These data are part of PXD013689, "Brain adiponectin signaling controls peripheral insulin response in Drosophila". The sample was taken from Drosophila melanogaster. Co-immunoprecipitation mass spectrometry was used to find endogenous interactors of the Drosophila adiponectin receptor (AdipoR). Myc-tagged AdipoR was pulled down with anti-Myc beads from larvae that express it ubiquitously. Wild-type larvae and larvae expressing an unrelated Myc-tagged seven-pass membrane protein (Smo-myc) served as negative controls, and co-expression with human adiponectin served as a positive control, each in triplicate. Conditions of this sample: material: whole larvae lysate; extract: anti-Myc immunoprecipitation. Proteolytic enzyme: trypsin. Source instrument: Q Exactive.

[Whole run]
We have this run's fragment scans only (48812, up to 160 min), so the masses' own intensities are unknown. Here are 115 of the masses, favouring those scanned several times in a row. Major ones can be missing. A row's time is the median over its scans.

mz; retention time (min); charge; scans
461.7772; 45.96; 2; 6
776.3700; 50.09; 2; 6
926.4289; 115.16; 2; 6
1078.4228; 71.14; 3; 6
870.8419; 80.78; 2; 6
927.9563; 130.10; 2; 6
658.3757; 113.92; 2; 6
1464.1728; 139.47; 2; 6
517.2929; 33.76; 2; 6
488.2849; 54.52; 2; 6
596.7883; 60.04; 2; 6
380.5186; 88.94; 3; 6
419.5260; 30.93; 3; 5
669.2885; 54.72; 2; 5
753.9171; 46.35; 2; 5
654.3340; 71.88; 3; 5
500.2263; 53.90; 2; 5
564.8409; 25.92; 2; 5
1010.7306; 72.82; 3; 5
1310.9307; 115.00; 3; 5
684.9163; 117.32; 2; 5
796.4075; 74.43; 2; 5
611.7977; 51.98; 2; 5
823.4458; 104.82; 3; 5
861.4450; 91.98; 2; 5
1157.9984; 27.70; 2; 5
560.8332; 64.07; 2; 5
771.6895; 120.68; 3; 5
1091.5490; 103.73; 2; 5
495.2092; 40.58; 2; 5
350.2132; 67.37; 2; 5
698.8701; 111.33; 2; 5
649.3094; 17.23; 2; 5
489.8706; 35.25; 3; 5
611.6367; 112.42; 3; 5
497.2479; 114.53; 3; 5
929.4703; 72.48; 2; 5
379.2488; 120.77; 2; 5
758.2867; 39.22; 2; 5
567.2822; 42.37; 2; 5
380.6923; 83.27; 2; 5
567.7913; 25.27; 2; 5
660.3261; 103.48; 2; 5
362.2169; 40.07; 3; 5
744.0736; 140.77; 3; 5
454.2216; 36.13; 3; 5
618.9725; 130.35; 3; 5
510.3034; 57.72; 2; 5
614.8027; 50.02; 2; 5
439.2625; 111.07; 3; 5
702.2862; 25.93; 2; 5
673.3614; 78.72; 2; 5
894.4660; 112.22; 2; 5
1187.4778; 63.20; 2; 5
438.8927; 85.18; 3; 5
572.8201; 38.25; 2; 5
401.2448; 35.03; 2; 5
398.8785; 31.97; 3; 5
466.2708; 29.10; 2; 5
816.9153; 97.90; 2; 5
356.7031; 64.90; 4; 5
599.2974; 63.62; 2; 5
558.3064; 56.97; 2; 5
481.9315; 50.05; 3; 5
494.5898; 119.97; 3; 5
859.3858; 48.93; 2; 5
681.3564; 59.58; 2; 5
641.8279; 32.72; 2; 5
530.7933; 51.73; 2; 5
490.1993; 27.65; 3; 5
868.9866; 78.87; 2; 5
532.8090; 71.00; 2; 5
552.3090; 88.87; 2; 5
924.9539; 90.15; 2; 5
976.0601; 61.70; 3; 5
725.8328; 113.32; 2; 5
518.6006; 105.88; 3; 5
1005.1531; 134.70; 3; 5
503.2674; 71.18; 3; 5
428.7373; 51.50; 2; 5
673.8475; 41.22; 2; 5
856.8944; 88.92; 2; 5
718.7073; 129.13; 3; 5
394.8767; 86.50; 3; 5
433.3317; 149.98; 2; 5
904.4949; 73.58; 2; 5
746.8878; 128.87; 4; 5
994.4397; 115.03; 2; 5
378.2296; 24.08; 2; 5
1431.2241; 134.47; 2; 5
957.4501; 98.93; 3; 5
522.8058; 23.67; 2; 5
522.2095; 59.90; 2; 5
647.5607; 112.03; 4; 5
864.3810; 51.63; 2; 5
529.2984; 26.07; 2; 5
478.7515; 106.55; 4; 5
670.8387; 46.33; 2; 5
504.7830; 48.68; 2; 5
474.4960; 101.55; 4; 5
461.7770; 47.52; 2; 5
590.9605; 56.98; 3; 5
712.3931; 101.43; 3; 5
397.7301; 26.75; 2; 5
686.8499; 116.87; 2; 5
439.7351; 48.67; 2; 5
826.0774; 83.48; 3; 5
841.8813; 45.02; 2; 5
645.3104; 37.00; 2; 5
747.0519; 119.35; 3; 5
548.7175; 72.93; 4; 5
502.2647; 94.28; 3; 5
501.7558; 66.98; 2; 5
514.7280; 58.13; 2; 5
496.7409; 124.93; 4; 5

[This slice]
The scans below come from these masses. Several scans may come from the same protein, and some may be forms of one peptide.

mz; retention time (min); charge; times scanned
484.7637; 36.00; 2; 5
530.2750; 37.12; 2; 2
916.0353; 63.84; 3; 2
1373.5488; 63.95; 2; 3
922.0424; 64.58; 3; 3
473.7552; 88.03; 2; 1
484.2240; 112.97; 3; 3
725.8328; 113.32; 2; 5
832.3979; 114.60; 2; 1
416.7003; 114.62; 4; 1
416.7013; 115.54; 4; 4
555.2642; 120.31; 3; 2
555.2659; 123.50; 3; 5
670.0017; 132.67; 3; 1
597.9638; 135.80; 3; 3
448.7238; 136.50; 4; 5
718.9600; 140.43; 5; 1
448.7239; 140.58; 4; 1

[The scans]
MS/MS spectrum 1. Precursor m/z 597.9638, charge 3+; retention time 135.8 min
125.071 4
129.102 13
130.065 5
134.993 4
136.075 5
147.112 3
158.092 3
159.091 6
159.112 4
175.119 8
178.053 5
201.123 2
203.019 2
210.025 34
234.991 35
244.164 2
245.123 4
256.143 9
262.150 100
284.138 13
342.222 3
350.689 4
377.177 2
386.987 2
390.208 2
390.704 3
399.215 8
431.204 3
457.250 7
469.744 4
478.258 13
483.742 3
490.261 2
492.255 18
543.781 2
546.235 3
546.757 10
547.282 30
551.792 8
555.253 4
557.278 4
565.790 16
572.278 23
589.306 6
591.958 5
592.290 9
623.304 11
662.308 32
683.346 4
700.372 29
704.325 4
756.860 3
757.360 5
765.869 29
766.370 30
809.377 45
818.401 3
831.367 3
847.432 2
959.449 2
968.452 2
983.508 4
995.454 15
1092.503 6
Likeliest peptide: KGRDDKPWFDGLDSR (prob. 99%)
Fragment matches: 158.092 (y1-NH3), 159.091 (imm(W)), 175.119 (y1), 245.123 (y2-NH3), 256.143 (int PW-CO), 262.150 (y2), 284.138 (int PW), 342.222 (b3), 350.689 (b6++), 377.177 (y3), 390.208 (b7-H2O++), 390.704 (b7-NH3++), 399.215 (b7++), 431.204 (int PWF), 457.250 (b4), 483.742 (b8-NH3++), 490.261 (y4), 492.255 (b8++), 546.235 (int PWFD), 546.757 (y9++), 547.282 (y5), 555.253 (b5-NH3), 557.278 (b9-NH3++), 565.790 (b9++), 572.278 (b5), 591.958 (precursor-H2O+++), 592.290 (precursor-NH3+++), 623.304 (b10++), 662.308 (y6), 683.346 (b6-NH3), 700.372 (b6), 756.860 (b13-H2O++), 757.360 (b13-NH3++), 765.869 (b13++), 766.370 (b13++ isotope), 809.377 (y7), 983.508 (b8), 995.454 (y8), 1092.503 (y9)

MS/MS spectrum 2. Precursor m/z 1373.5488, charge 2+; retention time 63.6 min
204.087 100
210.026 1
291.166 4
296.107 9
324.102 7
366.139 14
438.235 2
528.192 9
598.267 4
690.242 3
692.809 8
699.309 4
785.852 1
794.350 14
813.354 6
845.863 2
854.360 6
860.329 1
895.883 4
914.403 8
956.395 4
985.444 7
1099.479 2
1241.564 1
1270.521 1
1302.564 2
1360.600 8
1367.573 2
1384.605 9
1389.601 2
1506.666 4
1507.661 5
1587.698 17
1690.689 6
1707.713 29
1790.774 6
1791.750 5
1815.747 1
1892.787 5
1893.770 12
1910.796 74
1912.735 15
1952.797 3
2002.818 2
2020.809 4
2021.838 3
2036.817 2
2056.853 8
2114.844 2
Likeliest peptide: C[Carbamidomethyl]YPTSNATNTC[Carbamidomethyl]FGSK and an N-glycan of composition HexNAc2Hex3Fuc1 (+1038.375 Da), position not fixed by the fragments (prob. 90%)
Fragment matches: 204.087 (oxonium HexNAc), 291.166 (y3), 296.107 (a2), 324.102 (b2), 366.139 (oxonium HexHexNAc), 438.235 (y4), 528.192 (oxonium Hex2HexNAc), 598.267 (y5), 692.809 (y13++), 699.309 (y6), 813.354 (y7), 854.360 (Y0++), 914.403 (y8), 985.444 (y9), 1099.479 (y10), 1270.521 (y12-NH3), 1367.573 (y13-NH3), 1384.605 (y13), 1707.713 (Y0), 1910.796 (Y1), 2056.853 (Y1+Fuc)

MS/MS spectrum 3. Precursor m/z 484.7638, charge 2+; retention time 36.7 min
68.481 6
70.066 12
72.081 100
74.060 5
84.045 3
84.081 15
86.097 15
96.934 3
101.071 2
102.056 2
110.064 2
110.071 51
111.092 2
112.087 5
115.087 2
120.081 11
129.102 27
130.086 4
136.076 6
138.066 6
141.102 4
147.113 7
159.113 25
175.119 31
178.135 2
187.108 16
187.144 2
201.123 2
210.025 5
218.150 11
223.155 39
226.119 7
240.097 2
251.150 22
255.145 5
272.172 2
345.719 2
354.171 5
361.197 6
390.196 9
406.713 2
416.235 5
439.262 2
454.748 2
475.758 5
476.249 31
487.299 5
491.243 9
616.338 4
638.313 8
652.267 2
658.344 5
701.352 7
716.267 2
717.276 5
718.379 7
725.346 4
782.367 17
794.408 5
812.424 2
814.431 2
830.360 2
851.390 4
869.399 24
Likeliest peptide: HIQC[Carbamidomethyl]VRR (prob. 35%)
Fragment matches: 72.081 (imm(V)), 84.045 (imm(Q-NH3)), 86.097 (imm(L/I)), 101.071 (imm(Q)), 110.071 (imm(H)), 112.087 (imm(R-NH3)), 175.119 (y1), 223.155 (a2), 251.150 (b2), 361.197 (b3-H2O), 416.235 (y6++), 475.758 (precursor-H2O++), 476.249 (precursor-NH3++), 638.313 (b5), 701.352 (y5-NH3), 718.379 (y5), 794.408 (b6), 814.431 (y6-NH3)

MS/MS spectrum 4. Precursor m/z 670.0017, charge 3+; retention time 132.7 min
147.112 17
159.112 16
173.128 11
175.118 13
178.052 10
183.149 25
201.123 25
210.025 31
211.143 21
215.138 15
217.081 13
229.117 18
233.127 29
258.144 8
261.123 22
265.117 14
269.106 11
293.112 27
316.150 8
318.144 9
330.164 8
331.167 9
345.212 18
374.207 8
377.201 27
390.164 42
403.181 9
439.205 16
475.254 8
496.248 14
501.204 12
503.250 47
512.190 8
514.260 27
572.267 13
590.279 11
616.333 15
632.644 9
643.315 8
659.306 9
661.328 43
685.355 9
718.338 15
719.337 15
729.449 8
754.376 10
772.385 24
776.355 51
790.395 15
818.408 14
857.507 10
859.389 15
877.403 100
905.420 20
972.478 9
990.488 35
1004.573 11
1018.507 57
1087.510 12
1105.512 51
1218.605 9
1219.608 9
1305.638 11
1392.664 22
Likeliest peptide: LPYELSSLDLTDFHTEK (prob. 98%)
Fragment matches: 147.112 (y1), 173.128 (int LS-CO), 183.149 (a2), 201.123 (int LS), 211.143 (b2), 215.138 (int LT), 217.081 (int TD), 229.117 (int LD), 233.127 (int PY-CO), 258.144 (y2-H2O), 261.123 (int PY), 265.117 (int YE-CO), 293.112 (int YE), 316.150 (int SLD), 330.164 (int ELS), 331.167 (y5++), 374.207 (b3), 377.201 (y3), 390.164 (int PYE), 403.181 (int SSLD), 439.205 (y7++), 475.254 (a4), 496.248 (y4-H2O), 501.204 (int TDFH), 503.250 (b4), 514.260 (y4), 590.279 (int PYELS), 616.333 (b5), 643.315 (y5-H2O), 661.328 (y5), 685.355 (b6-H2O), 772.385 (b7-H2O), 776.355 (y6), 790.395 (b7), 859.389 (y7-H2O), 877.403 (y7), 972.478 (y8-H2O), 990.488 (y8), 1018.507 (b9), 1087.510 (y9-H2O), 1105.512 (y9), 1218.605 (y10), 1219.608 (y10 isotope), 1305.638 (y11), 1392.664 (y12)
Apparently also in the isolation window: TSFFQALSIPTK (2+), giving 345.212 (y3), 729.449 (y7), 857.507 (y8), 1004.573 (y9)

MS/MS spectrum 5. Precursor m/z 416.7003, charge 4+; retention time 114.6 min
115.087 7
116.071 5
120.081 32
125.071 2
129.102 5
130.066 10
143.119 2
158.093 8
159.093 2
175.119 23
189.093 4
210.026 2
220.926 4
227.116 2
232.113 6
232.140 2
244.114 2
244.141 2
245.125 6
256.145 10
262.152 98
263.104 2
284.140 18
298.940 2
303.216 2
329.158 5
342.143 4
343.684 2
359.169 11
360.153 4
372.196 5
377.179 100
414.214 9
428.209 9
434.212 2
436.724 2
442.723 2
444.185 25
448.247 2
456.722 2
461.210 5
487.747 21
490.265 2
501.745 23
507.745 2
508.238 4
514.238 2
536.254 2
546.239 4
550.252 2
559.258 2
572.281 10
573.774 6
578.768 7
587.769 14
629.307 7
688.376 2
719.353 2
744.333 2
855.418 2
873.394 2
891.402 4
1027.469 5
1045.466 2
Relative to scan 1, the neutral mass is about 128.10 Da lighter. Shared peaks include that scan's y1, y2, y3 and y4. Shifted by that mass, divided by the ion's charge: scan 1's b4 to 329.158 (b3 here), b5 to 444.185 (b4 here), b6 to 572.281 (b5 here), b8 to 855.418 (b7 here), b8++ to 428.209 (b7++ here).
Likeliest peptide: GRDDKPWFDGLDSR (prob. 99%)
Fragment matches: 120.081 (imm(F)), 158.093 (y1-NH3), 159.093 (imm(W)), 175.119 (y1), 189.093 (y3++), 244.141 (y2-H2O), 245.125 (y2-NH3), 256.145 (int PW-CO), 262.152 (y2), 263.104 (int FD), 284.140 (int PW), 329.158 (b3), 359.169 (y3-H2O), 360.153 (y3-NH3), 377.179 (y3), 428.209 (b7++), 444.185 (b4), 490.265 (y4), 501.745 (b8++), 536.254 (y13+++), 546.239 (int PWFD), 550.252 (b9-H2O++), 559.258 (b9++), 572.281 (b5), 578.768 (b10-H2O++), 587.769 (b10++), 855.418 (b7)

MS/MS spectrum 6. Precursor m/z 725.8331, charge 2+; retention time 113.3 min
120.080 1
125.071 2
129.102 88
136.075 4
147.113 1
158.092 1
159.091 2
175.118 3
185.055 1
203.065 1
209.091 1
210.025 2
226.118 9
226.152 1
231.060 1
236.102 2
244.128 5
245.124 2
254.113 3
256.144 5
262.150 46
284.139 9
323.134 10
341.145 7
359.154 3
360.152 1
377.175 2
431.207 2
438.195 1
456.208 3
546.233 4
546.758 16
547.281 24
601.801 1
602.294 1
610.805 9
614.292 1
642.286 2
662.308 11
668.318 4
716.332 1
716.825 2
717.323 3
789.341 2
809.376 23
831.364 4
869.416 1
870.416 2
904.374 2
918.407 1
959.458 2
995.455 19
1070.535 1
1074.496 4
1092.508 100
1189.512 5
Compared with scan 5, the neutral mass is about 213.12 Da lighter. The peaks in common include scan 5's y1, y2 and y3. Shifted by that mass: scan 5's b4 to 231.060 (b2 here), b5 to 359.154 (b3 here), b7 to 642.286 (b5 here).
Likeliest peptide: DDKPWFDGLDSR (prob. 99%)
Fragment matches: 120.080 (imm(F)), 158.092 (y1-NH3), 159.091 (imm(W)), 175.118 (y1), 203.065 (a2), 231.060 (b2), 244.128 (int DK), 245.124 (y2-NH3), 256.144 (int PW-CO), 262.150 (y2), 284.139 (int PW), 341.145 (b3-H2O), 359.154 (b3), 360.152 (y3-NH3), 377.175 (y3), 431.207 (int PWF), 438.195 (b4-H2O), 456.208 (b4), 546.233 (int PWFD), 546.758 (y9++), 547.281 (y5), 601.801 (y10-H2O++), 602.294 (y10-NH3++), 610.805 (y10++), 614.292 (a5), 642.286 (b5), 662.308 (y6), 668.318 (y11++), 716.825 (precursor-H2O++), 717.323 (precursor-NH3++), 809.376 (y7), 904.374 (b7), 995.455 (y8), 1092.508 (y9), 1189.512 (b10)

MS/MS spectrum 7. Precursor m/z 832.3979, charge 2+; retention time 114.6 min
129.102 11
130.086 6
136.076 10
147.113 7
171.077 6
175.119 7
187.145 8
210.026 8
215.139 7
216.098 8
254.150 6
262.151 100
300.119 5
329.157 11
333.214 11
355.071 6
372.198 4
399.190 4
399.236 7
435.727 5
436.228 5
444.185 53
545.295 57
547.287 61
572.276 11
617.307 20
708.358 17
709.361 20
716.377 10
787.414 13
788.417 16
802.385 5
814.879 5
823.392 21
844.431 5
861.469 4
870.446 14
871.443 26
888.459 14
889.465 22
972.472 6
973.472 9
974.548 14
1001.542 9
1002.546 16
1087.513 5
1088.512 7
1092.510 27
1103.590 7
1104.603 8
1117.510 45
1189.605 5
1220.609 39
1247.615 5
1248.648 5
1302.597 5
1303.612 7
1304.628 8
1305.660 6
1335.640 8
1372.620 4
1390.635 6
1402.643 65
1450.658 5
The same neutral mass as scan 5, at another charge and at about the same time. The peaks in common include scan 5's b3, b4, b5, y1 and y2.
Likeliest peptide: GRDDKPWFDGLDSR (prob. 99%)
Fragment matches: 175.119 (y1), 262.151 (y2), 329.157 (b3), 444.185 (b4), 547.287 (y5), 572.276 (b5), 823.392 (precursor-H2O++), 1092.510 (y9), 1117.510 (b9), 1220.609 (y10), 1335.640 (y11), 1402.643 (b12), 1450.658 (y12)

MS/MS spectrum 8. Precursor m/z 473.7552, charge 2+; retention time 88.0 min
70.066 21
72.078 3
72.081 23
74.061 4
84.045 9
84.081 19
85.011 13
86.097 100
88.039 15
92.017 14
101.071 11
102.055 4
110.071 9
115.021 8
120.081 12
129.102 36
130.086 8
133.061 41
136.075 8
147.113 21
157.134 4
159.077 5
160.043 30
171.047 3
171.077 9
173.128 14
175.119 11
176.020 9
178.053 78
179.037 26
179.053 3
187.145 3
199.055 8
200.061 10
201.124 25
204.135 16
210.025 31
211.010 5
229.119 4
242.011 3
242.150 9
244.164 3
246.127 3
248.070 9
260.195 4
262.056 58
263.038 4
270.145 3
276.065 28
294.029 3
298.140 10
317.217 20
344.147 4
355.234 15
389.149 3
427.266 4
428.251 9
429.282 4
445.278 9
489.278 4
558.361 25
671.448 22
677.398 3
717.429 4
Likeliest peptide: DC[Carbamidomethyl]LLQIGK (prob. 99%)
Fragment matches: 84.045 (imm(Q-NH3)), 84.081 (imm(K-NH3)), 86.097 (imm(L/I)), 88.039 (a1), 101.071 (imm(Q)), 129.102 (y1-H2O), 130.086 (y1-NH3), 147.113 (y1), 204.135 (y2), 248.070 (a2), 276.065 (b2), 317.217 (y3), 355.234 (int LLQ), 389.149 (b3), 427.266 (y4-H2O), 428.251 (y4-NH3), 445.278 (y4), 558.361 (y5), 671.448 (y6)

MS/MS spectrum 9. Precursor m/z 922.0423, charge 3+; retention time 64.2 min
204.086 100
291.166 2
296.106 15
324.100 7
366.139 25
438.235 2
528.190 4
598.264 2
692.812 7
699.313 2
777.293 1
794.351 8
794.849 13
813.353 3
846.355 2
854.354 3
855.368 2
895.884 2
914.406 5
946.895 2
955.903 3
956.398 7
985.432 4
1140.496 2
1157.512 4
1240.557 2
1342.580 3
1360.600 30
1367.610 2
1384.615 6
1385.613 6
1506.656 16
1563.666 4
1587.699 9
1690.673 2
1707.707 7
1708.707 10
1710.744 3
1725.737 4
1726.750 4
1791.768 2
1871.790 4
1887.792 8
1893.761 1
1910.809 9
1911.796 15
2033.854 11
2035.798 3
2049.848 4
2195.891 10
Likeliest peptide: C[Carbamidomethyl]YPTSNATNTC[Carbamidomethyl]FGSK with an N-glycan of about 1054 Da, composition not settled, taking the precursor as the M+2 isotope peak (prob. 90%)
Fragment matches: 204.086 (oxonium HexNAc), 291.166 (y3), 296.106 (a2), 324.100 (b2), 366.139 (oxonium HexHexNAc), 438.235 (y4), 528.190 (oxonium Hex2HexNAc), 598.264 (y5), 692.812 (y13++), 699.313 (y6), 777.293 (b7-NH3), 813.353 (y7), 854.354 (Y0++), 914.406 (y8), 955.903 (Y1++), 985.432 (y9), 1384.615 (y13), 1385.613 (y13 isotope), 1707.707 (Y0), 1708.707 (Y0 isotope)

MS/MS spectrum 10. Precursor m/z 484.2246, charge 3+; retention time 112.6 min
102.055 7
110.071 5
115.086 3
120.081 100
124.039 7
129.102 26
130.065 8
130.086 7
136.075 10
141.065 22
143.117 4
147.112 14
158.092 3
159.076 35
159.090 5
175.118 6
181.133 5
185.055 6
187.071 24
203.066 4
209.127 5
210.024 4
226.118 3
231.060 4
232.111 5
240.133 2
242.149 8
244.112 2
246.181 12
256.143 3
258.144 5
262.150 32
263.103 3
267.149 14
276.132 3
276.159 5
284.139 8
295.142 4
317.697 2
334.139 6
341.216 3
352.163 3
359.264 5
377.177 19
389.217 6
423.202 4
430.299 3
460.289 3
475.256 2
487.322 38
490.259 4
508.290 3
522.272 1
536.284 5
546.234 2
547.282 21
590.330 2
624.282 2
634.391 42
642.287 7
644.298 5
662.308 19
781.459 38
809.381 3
Same neutral mass as scan 6, at another charge. The peaks in common include that scan's b2, b5, y1, y2, y3, y5, y6 and y7.
Likeliest peptide: DDKPWFDGLDSR (prob. 99%)
Fragment matches: 120.081 (imm(F)), 158.092 (y1-NH3), 159.090 (imm(W)), 175.118 (y1), 203.066 (a2), 231.060 (b2), 262.150 (y2), 377.177 (y3), 490.259 (y4), 546.234 (int PWFD), 547.282 (y5), 624.282 (b5-H2O), 642.287 (b5), 644.298 (y6-H2O), 662.308 (y6), 809.381 (y7)
Apparently also in the isolation window: GEFFGALVK (2+), giving 147.112 (y1), 187.071 (b2), 246.181 (y2), 334.139 (b3), 359.264 (y3), 430.299 (y4), 487.322 (y5), 634.391 (y6), 781.459 (y7)

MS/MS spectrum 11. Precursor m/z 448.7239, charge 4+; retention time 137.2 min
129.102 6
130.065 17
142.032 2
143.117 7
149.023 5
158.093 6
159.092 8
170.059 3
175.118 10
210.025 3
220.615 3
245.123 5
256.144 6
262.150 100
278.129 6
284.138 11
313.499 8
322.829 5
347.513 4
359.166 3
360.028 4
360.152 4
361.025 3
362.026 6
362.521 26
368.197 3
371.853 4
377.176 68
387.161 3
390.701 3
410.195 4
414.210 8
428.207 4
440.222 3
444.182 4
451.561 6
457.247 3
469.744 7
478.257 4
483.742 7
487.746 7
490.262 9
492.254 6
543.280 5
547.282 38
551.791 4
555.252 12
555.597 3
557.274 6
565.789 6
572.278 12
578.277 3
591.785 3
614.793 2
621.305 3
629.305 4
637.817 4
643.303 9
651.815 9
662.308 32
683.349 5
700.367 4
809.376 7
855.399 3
Same neutral mass as scan 1, in a different charge state. The peaks in common include scan 1's b9++, y1, y2, y3, y4, y5, y6 and y7.
Likeliest peptide: KGRDDKPWFDGLDSR (prob. 99%)
Fragment matches: 158.093 (y1-NH3), 159.092 (imm(W)), 175.118 (y1), 220.615 (b4-NH3++), 245.123 (y2-NH3), 256.144 (int PW-CO), 262.150 (y2), 278.129 (b5-NH3++), 284.138 (int PW), 359.166 (y3-H2O), 360.152 (y3-NH3), 377.176 (y3), 387.161 (int RDD), 390.701 (b7-NH3++), 440.222 (b4-NH3), 444.182 (int GRDD), 457.247 (b4), 483.742 (b8-NH3++), 490.262 (y4), 492.254 (b8++), 547.282 (y5), 555.252 (b5-NH3), 557.274 (b9-NH3++), 565.789 (b9++), 572.278 (b5), 614.793 (b10-NH3++), 643.303 (b11-NH3++), 651.815 (b11++), 662.308 (y6), 683.349 (b6-NH3), 700.367 (b6), 809.376 (y7)

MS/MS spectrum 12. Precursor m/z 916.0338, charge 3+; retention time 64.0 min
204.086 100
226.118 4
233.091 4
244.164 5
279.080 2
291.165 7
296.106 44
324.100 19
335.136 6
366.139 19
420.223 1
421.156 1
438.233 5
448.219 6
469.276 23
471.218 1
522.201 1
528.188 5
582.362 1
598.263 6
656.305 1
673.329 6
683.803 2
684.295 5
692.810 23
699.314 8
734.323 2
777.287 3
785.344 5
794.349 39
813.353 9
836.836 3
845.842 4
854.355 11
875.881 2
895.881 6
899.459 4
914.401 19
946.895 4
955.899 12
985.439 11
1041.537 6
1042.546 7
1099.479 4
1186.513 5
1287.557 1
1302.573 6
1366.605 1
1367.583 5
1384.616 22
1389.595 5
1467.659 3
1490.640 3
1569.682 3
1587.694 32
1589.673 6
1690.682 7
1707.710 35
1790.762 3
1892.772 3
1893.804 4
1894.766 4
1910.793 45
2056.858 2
Likeliest peptide: C[Carbamidomethyl]YPTSNATNTC[Carbamidomethyl]FGSK and an N-glycan of composition HexNAc2Hex3Fuc1 (+1038.375 Da), position not fixed by the fragments (prob. 90%)
Fragment matches: 204.086 (oxonium HexNAc), 291.165 (y3), 296.106 (a2), 324.100 (b2), 366.139 (oxonium HexHexNAc), 420.223 (y4-H2O), 421.156 (b3), 438.233 (y4), 471.218 (int PTSNA), 522.201 (b4), 528.188 (oxonium Hex2HexNAc), 598.263 (y5), 683.803 (y13-H2O++), 684.295 (y13-NH3++), 692.810 (y13++), 699.314 (y6), 777.287 (b7-NH3), 813.353 (y7), 854.355 (Y0++), 914.401 (y8), 955.899 (Y1++), 985.439 (y9), 1099.479 (y10), 1186.513 (y11), 1287.557 (y12), 1366.605 (y13-H2O), 1367.583 (y13-NH3), 1384.616 (y13), 1707.710 (Y0), 1910.793 (Y1), 2056.858 (Y1+Fuc)

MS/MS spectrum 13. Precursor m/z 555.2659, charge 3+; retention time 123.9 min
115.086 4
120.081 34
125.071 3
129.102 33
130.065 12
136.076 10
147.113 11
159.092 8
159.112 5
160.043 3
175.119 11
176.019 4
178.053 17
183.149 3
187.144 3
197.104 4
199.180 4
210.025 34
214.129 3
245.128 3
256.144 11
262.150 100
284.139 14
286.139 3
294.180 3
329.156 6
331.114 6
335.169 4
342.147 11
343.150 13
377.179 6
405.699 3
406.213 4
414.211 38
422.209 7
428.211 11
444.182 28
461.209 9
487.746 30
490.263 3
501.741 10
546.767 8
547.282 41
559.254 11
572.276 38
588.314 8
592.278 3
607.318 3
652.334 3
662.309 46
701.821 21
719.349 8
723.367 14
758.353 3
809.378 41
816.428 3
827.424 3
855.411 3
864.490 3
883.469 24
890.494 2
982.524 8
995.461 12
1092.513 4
The same neutral mass as scan 5, at another charge, but 9 min later. Shared peaks include scan 5's b7, b7++, b8++, b9++, y1, y2, y3 and y4.
Likeliest peptide: GRDDKPWFDGLDSR (prob. 99%)
Fragment matches: 120.081 (imm(F)), 159.092 (imm(W)), 175.119 (y1), 197.104 (b2-NH3), 214.129 (b2), 245.128 (y2-NH3), 256.144 (int PW-CO), 262.150 (y2), 284.139 (int PW), 286.139 (int DGL), 329.156 (b3), 335.169 (b6++), 377.179 (y3), 428.211 (b7++), 444.182 (b4), 490.263 (y4), 501.741 (b8++), 547.282 (y5), 559.254 (b9++), 572.276 (b5), 662.309 (y6), 701.821 (b12++), 809.378 (y7), 855.411 (b7), 995.461 (y8), 1092.513 (y9)

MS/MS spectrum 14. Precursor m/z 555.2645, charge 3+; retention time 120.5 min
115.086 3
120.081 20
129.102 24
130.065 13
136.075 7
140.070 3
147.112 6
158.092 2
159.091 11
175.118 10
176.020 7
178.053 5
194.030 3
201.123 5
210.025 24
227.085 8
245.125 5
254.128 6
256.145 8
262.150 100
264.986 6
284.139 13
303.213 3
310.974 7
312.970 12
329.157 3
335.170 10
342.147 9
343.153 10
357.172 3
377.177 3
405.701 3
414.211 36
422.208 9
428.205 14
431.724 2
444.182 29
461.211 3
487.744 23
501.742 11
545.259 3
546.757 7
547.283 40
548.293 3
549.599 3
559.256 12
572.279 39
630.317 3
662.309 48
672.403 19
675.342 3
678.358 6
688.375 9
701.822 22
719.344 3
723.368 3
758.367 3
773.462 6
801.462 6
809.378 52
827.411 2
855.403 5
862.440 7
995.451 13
Same neutral mass as scan 5, in a different charge state, but 6 min later. Recurring here: scan 5's b5, b7, b7++, b8++, b9++, y1, y2 and y3.
Likeliest peptide: GRDDKPWFDGLDSR (prob. 99%)
Fragment matches: 120.081 (imm(F)), 158.092 (y1-NH3), 159.091 (imm(W)), 175.118 (y1), 245.125 (y2-NH3), 256.145 (int PW-CO), 262.150 (y2), 284.139 (int PW), 329.157 (b3), 335.170 (b6++), 377.177 (y3), 428.205 (b7++), 444.182 (b4), 501.742 (b8++), 546.757 (y9++), 547.283 (y5), 559.256 (b9++), 572.279 (b5), 662.309 (y6), 701.822 (b12++), 809.378 (y7), 827.411 (a7), 855.403 (b7), 995.451 (y8)

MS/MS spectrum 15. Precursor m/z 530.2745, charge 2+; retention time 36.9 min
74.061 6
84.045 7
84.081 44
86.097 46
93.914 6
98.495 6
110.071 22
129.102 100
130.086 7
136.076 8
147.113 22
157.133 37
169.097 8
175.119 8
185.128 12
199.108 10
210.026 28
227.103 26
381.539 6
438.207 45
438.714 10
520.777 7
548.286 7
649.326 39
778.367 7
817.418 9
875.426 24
Likeliest peptide: ALPETSTQGR (prob. 99%)
Fragment matches: 74.061 (imm(T)), 84.045 (imm(E-H2O)), 86.097 (imm(L/I)), 157.133 (a2), 175.119 (y1), 185.128 (b2), 199.108 (int PE-CO), 227.103 (int PE), 548.286 (y5), 649.326 (y6), 778.367 (y7), 875.426 (y8)

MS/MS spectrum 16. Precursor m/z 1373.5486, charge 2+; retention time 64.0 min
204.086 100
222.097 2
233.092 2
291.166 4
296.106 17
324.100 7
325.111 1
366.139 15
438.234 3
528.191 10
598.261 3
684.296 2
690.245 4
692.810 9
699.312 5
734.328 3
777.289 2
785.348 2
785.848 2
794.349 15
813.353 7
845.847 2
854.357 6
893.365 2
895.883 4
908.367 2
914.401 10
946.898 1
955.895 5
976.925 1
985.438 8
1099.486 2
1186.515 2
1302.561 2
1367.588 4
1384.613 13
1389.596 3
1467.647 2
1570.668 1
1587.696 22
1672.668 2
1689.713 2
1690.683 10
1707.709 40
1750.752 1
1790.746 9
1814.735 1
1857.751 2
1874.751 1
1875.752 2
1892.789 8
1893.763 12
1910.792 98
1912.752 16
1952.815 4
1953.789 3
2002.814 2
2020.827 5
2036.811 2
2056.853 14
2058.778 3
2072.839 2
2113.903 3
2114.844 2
Likeliest peptide: C[Carbamidomethyl]YPTSNATNTC[Carbamidomethyl]FGSK, carrying an N-glycan of composition HexNAc2Hex3Fuc1 (+1038.375 Da) at an undetermined site (prob. 90%)
Fragment matches: 204.086 (oxonium HexNAc), 291.166 (y3), 296.106 (a2), 324.100 (b2), 366.139 (oxonium HexHexNAc), 438.234 (y4), 528.191 (oxonium Hex2HexNAc), 598.261 (y5), 684.296 (y13-NH3++), 692.810 (y13++), 699.312 (y6), 777.289 (b7-NH3), 813.353 (y7), 854.357 (Y0++), 914.401 (y8), 955.895 (Y1++), 985.438 (y9), 1099.486 (y10), 1186.515 (y11), 1367.588 (y13-NH3), 1384.613 (y13), 1707.709 (Y0), 1910.792 (Y1), 2056.853 (Y1+Fuc)

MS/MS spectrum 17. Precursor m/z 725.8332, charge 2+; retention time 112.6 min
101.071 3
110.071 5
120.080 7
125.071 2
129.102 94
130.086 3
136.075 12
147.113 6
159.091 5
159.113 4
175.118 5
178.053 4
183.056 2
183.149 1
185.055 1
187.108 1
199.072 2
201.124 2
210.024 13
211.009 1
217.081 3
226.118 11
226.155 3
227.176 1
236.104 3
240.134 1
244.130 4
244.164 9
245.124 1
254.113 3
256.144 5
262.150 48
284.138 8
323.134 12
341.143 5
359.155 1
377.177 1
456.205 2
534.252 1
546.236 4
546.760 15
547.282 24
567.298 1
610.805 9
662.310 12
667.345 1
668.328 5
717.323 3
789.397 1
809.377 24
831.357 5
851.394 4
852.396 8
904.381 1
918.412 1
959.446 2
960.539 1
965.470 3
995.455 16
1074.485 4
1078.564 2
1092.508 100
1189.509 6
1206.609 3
Same neutral mass as scan 10, in a different charge state and at about the same time. Recurring here: that scan's y1, y2, y3, y5, y6 and y7.
Likeliest peptide: DDKPWFDGLDSR (prob. 99%)
Fragment matches: 120.080 (imm(F)), 159.091 (imm(W)), 175.118 (y1), 226.155 (int KP), 244.130 (int DK), 245.124 (y2-NH3), 256.144 (int PW-CO), 262.150 (y2), 284.138 (int PW), 341.143 (b3-H2O), 359.155 (b3), 377.177 (y3), 456.205 (b4), 546.236 (int PWFD), 546.760 (y9++), 547.282 (y5), 610.805 (y10++), 662.310 (y6), 717.323 (precursor-NH3++), 809.377 (y7), 904.381 (b7), 995.455 (y8), 1074.485 (b9), 1092.508 (y9), 1189.509 (b10)

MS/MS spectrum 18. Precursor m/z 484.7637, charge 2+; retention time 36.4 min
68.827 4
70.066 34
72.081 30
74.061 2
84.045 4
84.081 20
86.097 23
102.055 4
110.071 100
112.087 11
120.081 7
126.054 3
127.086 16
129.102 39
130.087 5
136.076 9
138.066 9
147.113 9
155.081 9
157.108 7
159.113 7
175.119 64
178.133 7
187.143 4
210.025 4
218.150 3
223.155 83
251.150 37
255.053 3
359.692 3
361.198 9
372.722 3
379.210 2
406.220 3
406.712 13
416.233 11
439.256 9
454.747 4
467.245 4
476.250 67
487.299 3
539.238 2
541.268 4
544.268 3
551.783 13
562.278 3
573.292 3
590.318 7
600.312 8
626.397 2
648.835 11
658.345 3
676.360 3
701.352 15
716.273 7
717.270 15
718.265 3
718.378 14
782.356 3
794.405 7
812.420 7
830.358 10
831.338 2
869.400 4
Likeliest peptide: HIQC[Carbamidomethyl]VRR (prob. 70%)
Fragment matches: 72.081 (imm(V)), 84.045 (imm(Q-NH3)), 86.097 (imm(L/I)), 110.071 (imm(H)), 112.087 (imm(R-NH3)), 157.108 (y1-H2O), 175.119 (y1), 223.155 (a2), 251.150 (b2), 359.692 (y5++), 361.198 (b3-H2O), 379.210 (b3), 416.233 (y6++), 476.250 (precursor-NH3++), 539.238 (b4), 544.268 (int QC[Carbamidomethyl]VR), 573.292 (y4-NH3), 590.318 (y4), 701.352 (y5-NH3), 718.378 (y5), 794.405 (b6)

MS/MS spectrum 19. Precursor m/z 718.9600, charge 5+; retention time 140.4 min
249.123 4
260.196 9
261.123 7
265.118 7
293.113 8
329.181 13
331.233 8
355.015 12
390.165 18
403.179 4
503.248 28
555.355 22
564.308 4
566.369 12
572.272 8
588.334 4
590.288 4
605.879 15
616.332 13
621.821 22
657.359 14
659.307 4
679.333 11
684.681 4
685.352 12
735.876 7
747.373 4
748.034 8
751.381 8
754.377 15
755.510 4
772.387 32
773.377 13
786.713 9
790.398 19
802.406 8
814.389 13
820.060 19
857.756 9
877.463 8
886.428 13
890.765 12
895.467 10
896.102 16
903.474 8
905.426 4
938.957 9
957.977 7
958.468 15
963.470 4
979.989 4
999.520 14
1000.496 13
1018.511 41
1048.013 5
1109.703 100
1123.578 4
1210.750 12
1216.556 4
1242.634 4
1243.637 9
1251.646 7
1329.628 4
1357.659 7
Likeliest peptide: LPYELSSLDLTDFHTEKELN[Deamidated]DKLNDYYALK at M+2 (prob. 90%)
Fragment matches: 260.196 (y2), 261.123 (int PY), 265.118 (int YE-CO), 293.113 (int YE), 329.181 (y5++), 331.233 (y3), 390.165 (int PYE), 403.179 (int SSLD), 503.248 (b4), 564.308 (y9++), 588.334 (a5), 616.332 (b5), 621.821 (y10++), 657.359 (y5), 679.333 (y11++), 685.352 (b6-H2O), 735.876 (y12++), 748.034 (y18+++), 754.377 (y6-H2O), 772.387 (y6), 790.398 (b7), 820.060 (y20+++), 857.756 (y21+++), 886.428 (y7), 896.102 (y22+++), 903.474 (b8), 999.520 (y8), 1000.496 (b9-H2O), 1018.511 (b9), 1048.013 (y17++), 1242.634 (y10), 1243.637 (y10 isotope), 1357.659 (y11)

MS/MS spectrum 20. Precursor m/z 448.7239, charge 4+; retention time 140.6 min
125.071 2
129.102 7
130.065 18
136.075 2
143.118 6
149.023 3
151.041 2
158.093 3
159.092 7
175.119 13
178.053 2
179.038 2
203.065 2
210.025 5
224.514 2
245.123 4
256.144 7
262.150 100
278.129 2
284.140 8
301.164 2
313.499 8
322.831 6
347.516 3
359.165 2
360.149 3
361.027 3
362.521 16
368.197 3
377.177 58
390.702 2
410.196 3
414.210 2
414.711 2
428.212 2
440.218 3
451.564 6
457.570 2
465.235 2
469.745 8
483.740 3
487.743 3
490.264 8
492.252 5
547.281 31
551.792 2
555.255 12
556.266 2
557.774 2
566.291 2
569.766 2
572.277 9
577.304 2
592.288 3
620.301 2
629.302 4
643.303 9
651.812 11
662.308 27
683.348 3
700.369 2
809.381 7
The same precursor as scan 11, but 3 min later. Recurring here: scan 11's b11++, y1, y2, y3, y4, y5, y6 and y7.
Likeliest peptide: KGRDDKPWFDGLDSR (prob. 99%)
Fragment matches: 158.093 (y1-NH3), 159.092 (imm(W)), 175.119 (y1), 203.065 (int DS), 245.123 (y2-NH3), 256.144 (int PW-CO), 262.150 (y2), 278.129 (b5-NH3++), 284.140 (int PW), 359.165 (y3-H2O), 360.149 (y3-NH3), 377.177 (y3), 390.702 (b7-NH3++), 440.218 (b4-NH3), 483.740 (b8-NH3++), 490.264 (y4), 492.252 (b8++), 547.281 (y5), 555.255 (y14+++), 572.277 (b5), 643.303 (b11-NH3++), 651.812 (b11++), 662.308 (y6), 683.348 (b6-NH3), 700.369 (b6), 809.381 (y7)

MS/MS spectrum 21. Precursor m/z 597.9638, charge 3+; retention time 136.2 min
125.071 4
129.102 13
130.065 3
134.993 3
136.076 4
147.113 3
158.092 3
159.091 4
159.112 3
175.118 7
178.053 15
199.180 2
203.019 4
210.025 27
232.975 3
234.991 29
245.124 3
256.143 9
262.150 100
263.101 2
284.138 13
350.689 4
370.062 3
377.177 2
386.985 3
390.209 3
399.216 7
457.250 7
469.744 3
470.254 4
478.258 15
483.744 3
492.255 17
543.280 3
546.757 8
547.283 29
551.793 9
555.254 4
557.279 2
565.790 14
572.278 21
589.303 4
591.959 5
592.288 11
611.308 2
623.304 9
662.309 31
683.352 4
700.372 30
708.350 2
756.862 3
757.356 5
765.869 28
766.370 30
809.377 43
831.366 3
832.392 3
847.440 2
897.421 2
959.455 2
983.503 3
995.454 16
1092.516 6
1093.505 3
The same precursor as scan 1 and at about the same time. Recurring here: that scan's y2, y3, y5, y6, y7, y8, y9 and y9++.
Likeliest peptide: KGRDDKPWFDGLDSR (prob. 99%)
Fragment matches: 158.092 (y1-NH3), 159.091 (imm(W)), 175.118 (y1), 245.124 (y2-NH3), 256.143 (int PW-CO), 262.150 (y2), 263.101 (int FD), 284.138 (int PW), 350.689 (b6++), 377.177 (y3), 390.209 (b7-H2O++), 399.216 (b7++), 457.250 (b4), 483.744 (b8-NH3++), 492.255 (b8++), 546.757 (y9++), 547.283 (y5), 555.254 (b5-NH3), 557.279 (b9-NH3++), 565.790 (b9++), 572.278 (b5), 591.959 (precursor-H2O+++), 592.288 (precursor-NH3+++), 623.304 (b10++), 662.309 (y6), 683.352 (b6-NH3), 700.372 (b6), 708.350 (b12++), 756.862 (b13-H2O++), 757.356 (b13-NH3++), 765.869 (b13++), 766.370 (b13++ isotope), 809.377 (y7), 832.392 (y14++), 983.503 (b8), 995.454 (y8), 1092.516 (y9)

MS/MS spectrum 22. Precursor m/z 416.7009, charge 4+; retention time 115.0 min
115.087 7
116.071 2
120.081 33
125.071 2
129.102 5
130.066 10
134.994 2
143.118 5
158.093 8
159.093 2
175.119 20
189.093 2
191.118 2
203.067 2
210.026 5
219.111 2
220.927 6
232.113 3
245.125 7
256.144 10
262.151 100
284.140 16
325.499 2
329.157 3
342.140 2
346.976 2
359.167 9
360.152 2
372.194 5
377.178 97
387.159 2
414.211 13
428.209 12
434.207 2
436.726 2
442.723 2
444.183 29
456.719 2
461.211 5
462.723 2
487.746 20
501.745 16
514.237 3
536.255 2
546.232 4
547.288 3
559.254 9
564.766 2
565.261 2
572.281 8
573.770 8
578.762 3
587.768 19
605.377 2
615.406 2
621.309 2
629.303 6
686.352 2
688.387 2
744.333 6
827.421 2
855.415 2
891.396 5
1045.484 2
Same neutral mass as scan 13, at another charge, but 9 min earlier. The peaks in common include that scan's b7, b7++, b8++, b9++, y1, y2, y3 and y5.
Likeliest peptide: GRDDKPWFDGLDSR (prob. 99%)
Fragment matches: 120.081 (imm(F)), 158.093 (y1-NH3), 159.093 (imm(W)), 175.119 (y1), 189.093 (y3++), 203.067 (int DS), 245.125 (y2-NH3), 256.144 (int PW-CO), 262.151 (y2), 284.140 (int PW), 329.157 (b3), 359.167 (y3-H2O), 360.152 (y3-NH3), 377.178 (y3), 428.209 (b7++), 444.183 (b4), 501.745 (b8++), 536.255 (y13+++), 546.232 (int PWFD), 547.288 (y5), 559.254 (b9++), 572.281 (b5), 578.762 (b10-H2O++), 587.768 (b10++), 827.421 (a7), 855.415 (b7)

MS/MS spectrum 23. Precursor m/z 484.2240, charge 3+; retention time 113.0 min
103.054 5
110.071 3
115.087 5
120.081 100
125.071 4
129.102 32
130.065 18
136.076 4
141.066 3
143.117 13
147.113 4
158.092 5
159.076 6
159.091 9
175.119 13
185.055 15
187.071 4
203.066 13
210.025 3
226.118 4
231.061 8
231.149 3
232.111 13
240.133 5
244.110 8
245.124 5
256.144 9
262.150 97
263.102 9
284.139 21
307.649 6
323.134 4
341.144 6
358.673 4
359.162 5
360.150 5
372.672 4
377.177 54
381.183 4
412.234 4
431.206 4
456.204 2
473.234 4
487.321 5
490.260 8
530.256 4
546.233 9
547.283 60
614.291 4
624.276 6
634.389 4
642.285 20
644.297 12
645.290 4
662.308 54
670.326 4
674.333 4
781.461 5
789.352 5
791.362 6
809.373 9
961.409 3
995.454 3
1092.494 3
Same neutral mass as scan 6, at another charge and at about the same time. The peaks in common include that scan's b5, y1, y2, y3, y5, y6, y7 and y8.
Likeliest peptide: DDKPWFDGLDSR (prob. 99%)
Fragment matches: 120.081 (imm(F)), 158.092 (y1-NH3), 159.091 (imm(W)), 175.119 (y1), 203.066 (a2), 231.061 (b2), 245.124 (y2-NH3), 256.144 (int PW-CO), 262.150 (y2), 263.102 (int FD), 284.139 (int PW), 341.144 (b3-H2O), 360.150 (y3-NH3), 377.177 (y3), 412.234 (int KPW), 431.206 (int PWF), 456.204 (b4), 473.234 (y4-NH3), 490.260 (y4), 530.256 (y5-NH3), 546.233 (int PWFD), 547.283 (y5), 614.291 (a5), 624.276 (b5-H2O), 642.285 (b5), 644.297 (y6-H2O), 662.308 (y6), 789.352 (b6), 791.362 (y7-H2O), 809.373 (y7), 961.409 (b8), 995.454 (y8)

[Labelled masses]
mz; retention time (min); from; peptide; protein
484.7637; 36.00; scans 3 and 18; HIQC[Carbamidomethyl]VRR (uncertain); smo, if the peptide is right
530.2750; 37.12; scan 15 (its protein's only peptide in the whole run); ALPETSTQGR; Msp300 (rests on one peptide)
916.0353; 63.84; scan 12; C[Carbamidomethyl]YPTSNATNTC[Carbamidomethyl]FGSK plus an N-glycan of composition HexNAc2Hex3Fuc1 (+1038.375 Da), site not determined; smo
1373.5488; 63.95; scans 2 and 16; C[Carbamidomethyl]YPTSNATNTC[Carbamidomethyl]FGSK with an N-glycan of composition HexNAc2Hex3Fuc1 (+1038.375 Da) (unlocalised); smo
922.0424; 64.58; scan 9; C[Carbamidomethyl]YPTSNATNTC[Carbamidomethyl]FGSK, glycosylated (about 1054 Da of glycan, composition uncertain), taking the precursor as the M+2 isotope peak; smo
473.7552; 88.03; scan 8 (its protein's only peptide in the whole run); DC[Carbamidomethyl]LLQIGK; Chd1 (rests on one peptide)
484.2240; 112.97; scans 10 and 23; DDKPWFDGLDSR; smo
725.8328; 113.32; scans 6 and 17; DDKPWFDGLDSR; smo
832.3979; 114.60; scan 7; GRDDKPWFDGLDSR; smo
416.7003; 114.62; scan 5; GRDDKPWFDGLDSR; smo
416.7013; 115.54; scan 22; GRDDKPWFDGLDSR; smo
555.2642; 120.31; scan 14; GRDDKPWFDGLDSR; smo
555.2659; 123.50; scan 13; GRDDKPWFDGLDSR; smo
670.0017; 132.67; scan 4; LPYELSSLDLTDFHTEK; smo
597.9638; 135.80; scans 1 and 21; KGRDDKPWFDGLDSR; smo
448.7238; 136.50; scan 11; KGRDDKPWFDGLDSR; smo
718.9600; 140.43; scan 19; LPYELSSLDLTDFHTEKELN[Deamidated]DKLNDYYALK at M+2; smo
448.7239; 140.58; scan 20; KGRDDKPWFDGLDSR; smo

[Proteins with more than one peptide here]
- Scans 1, 2, 4, 5, 6, 7, 9, 10, 11, 12, 13, 14, 16, 17, 19, 20, 21, 22 and 23: 6 peptides of Protein smoothened (smo, P91682). These scans cover residues 66-80 and 90-134 of its 1036 residues. Scans 3 and 18 may belong here too.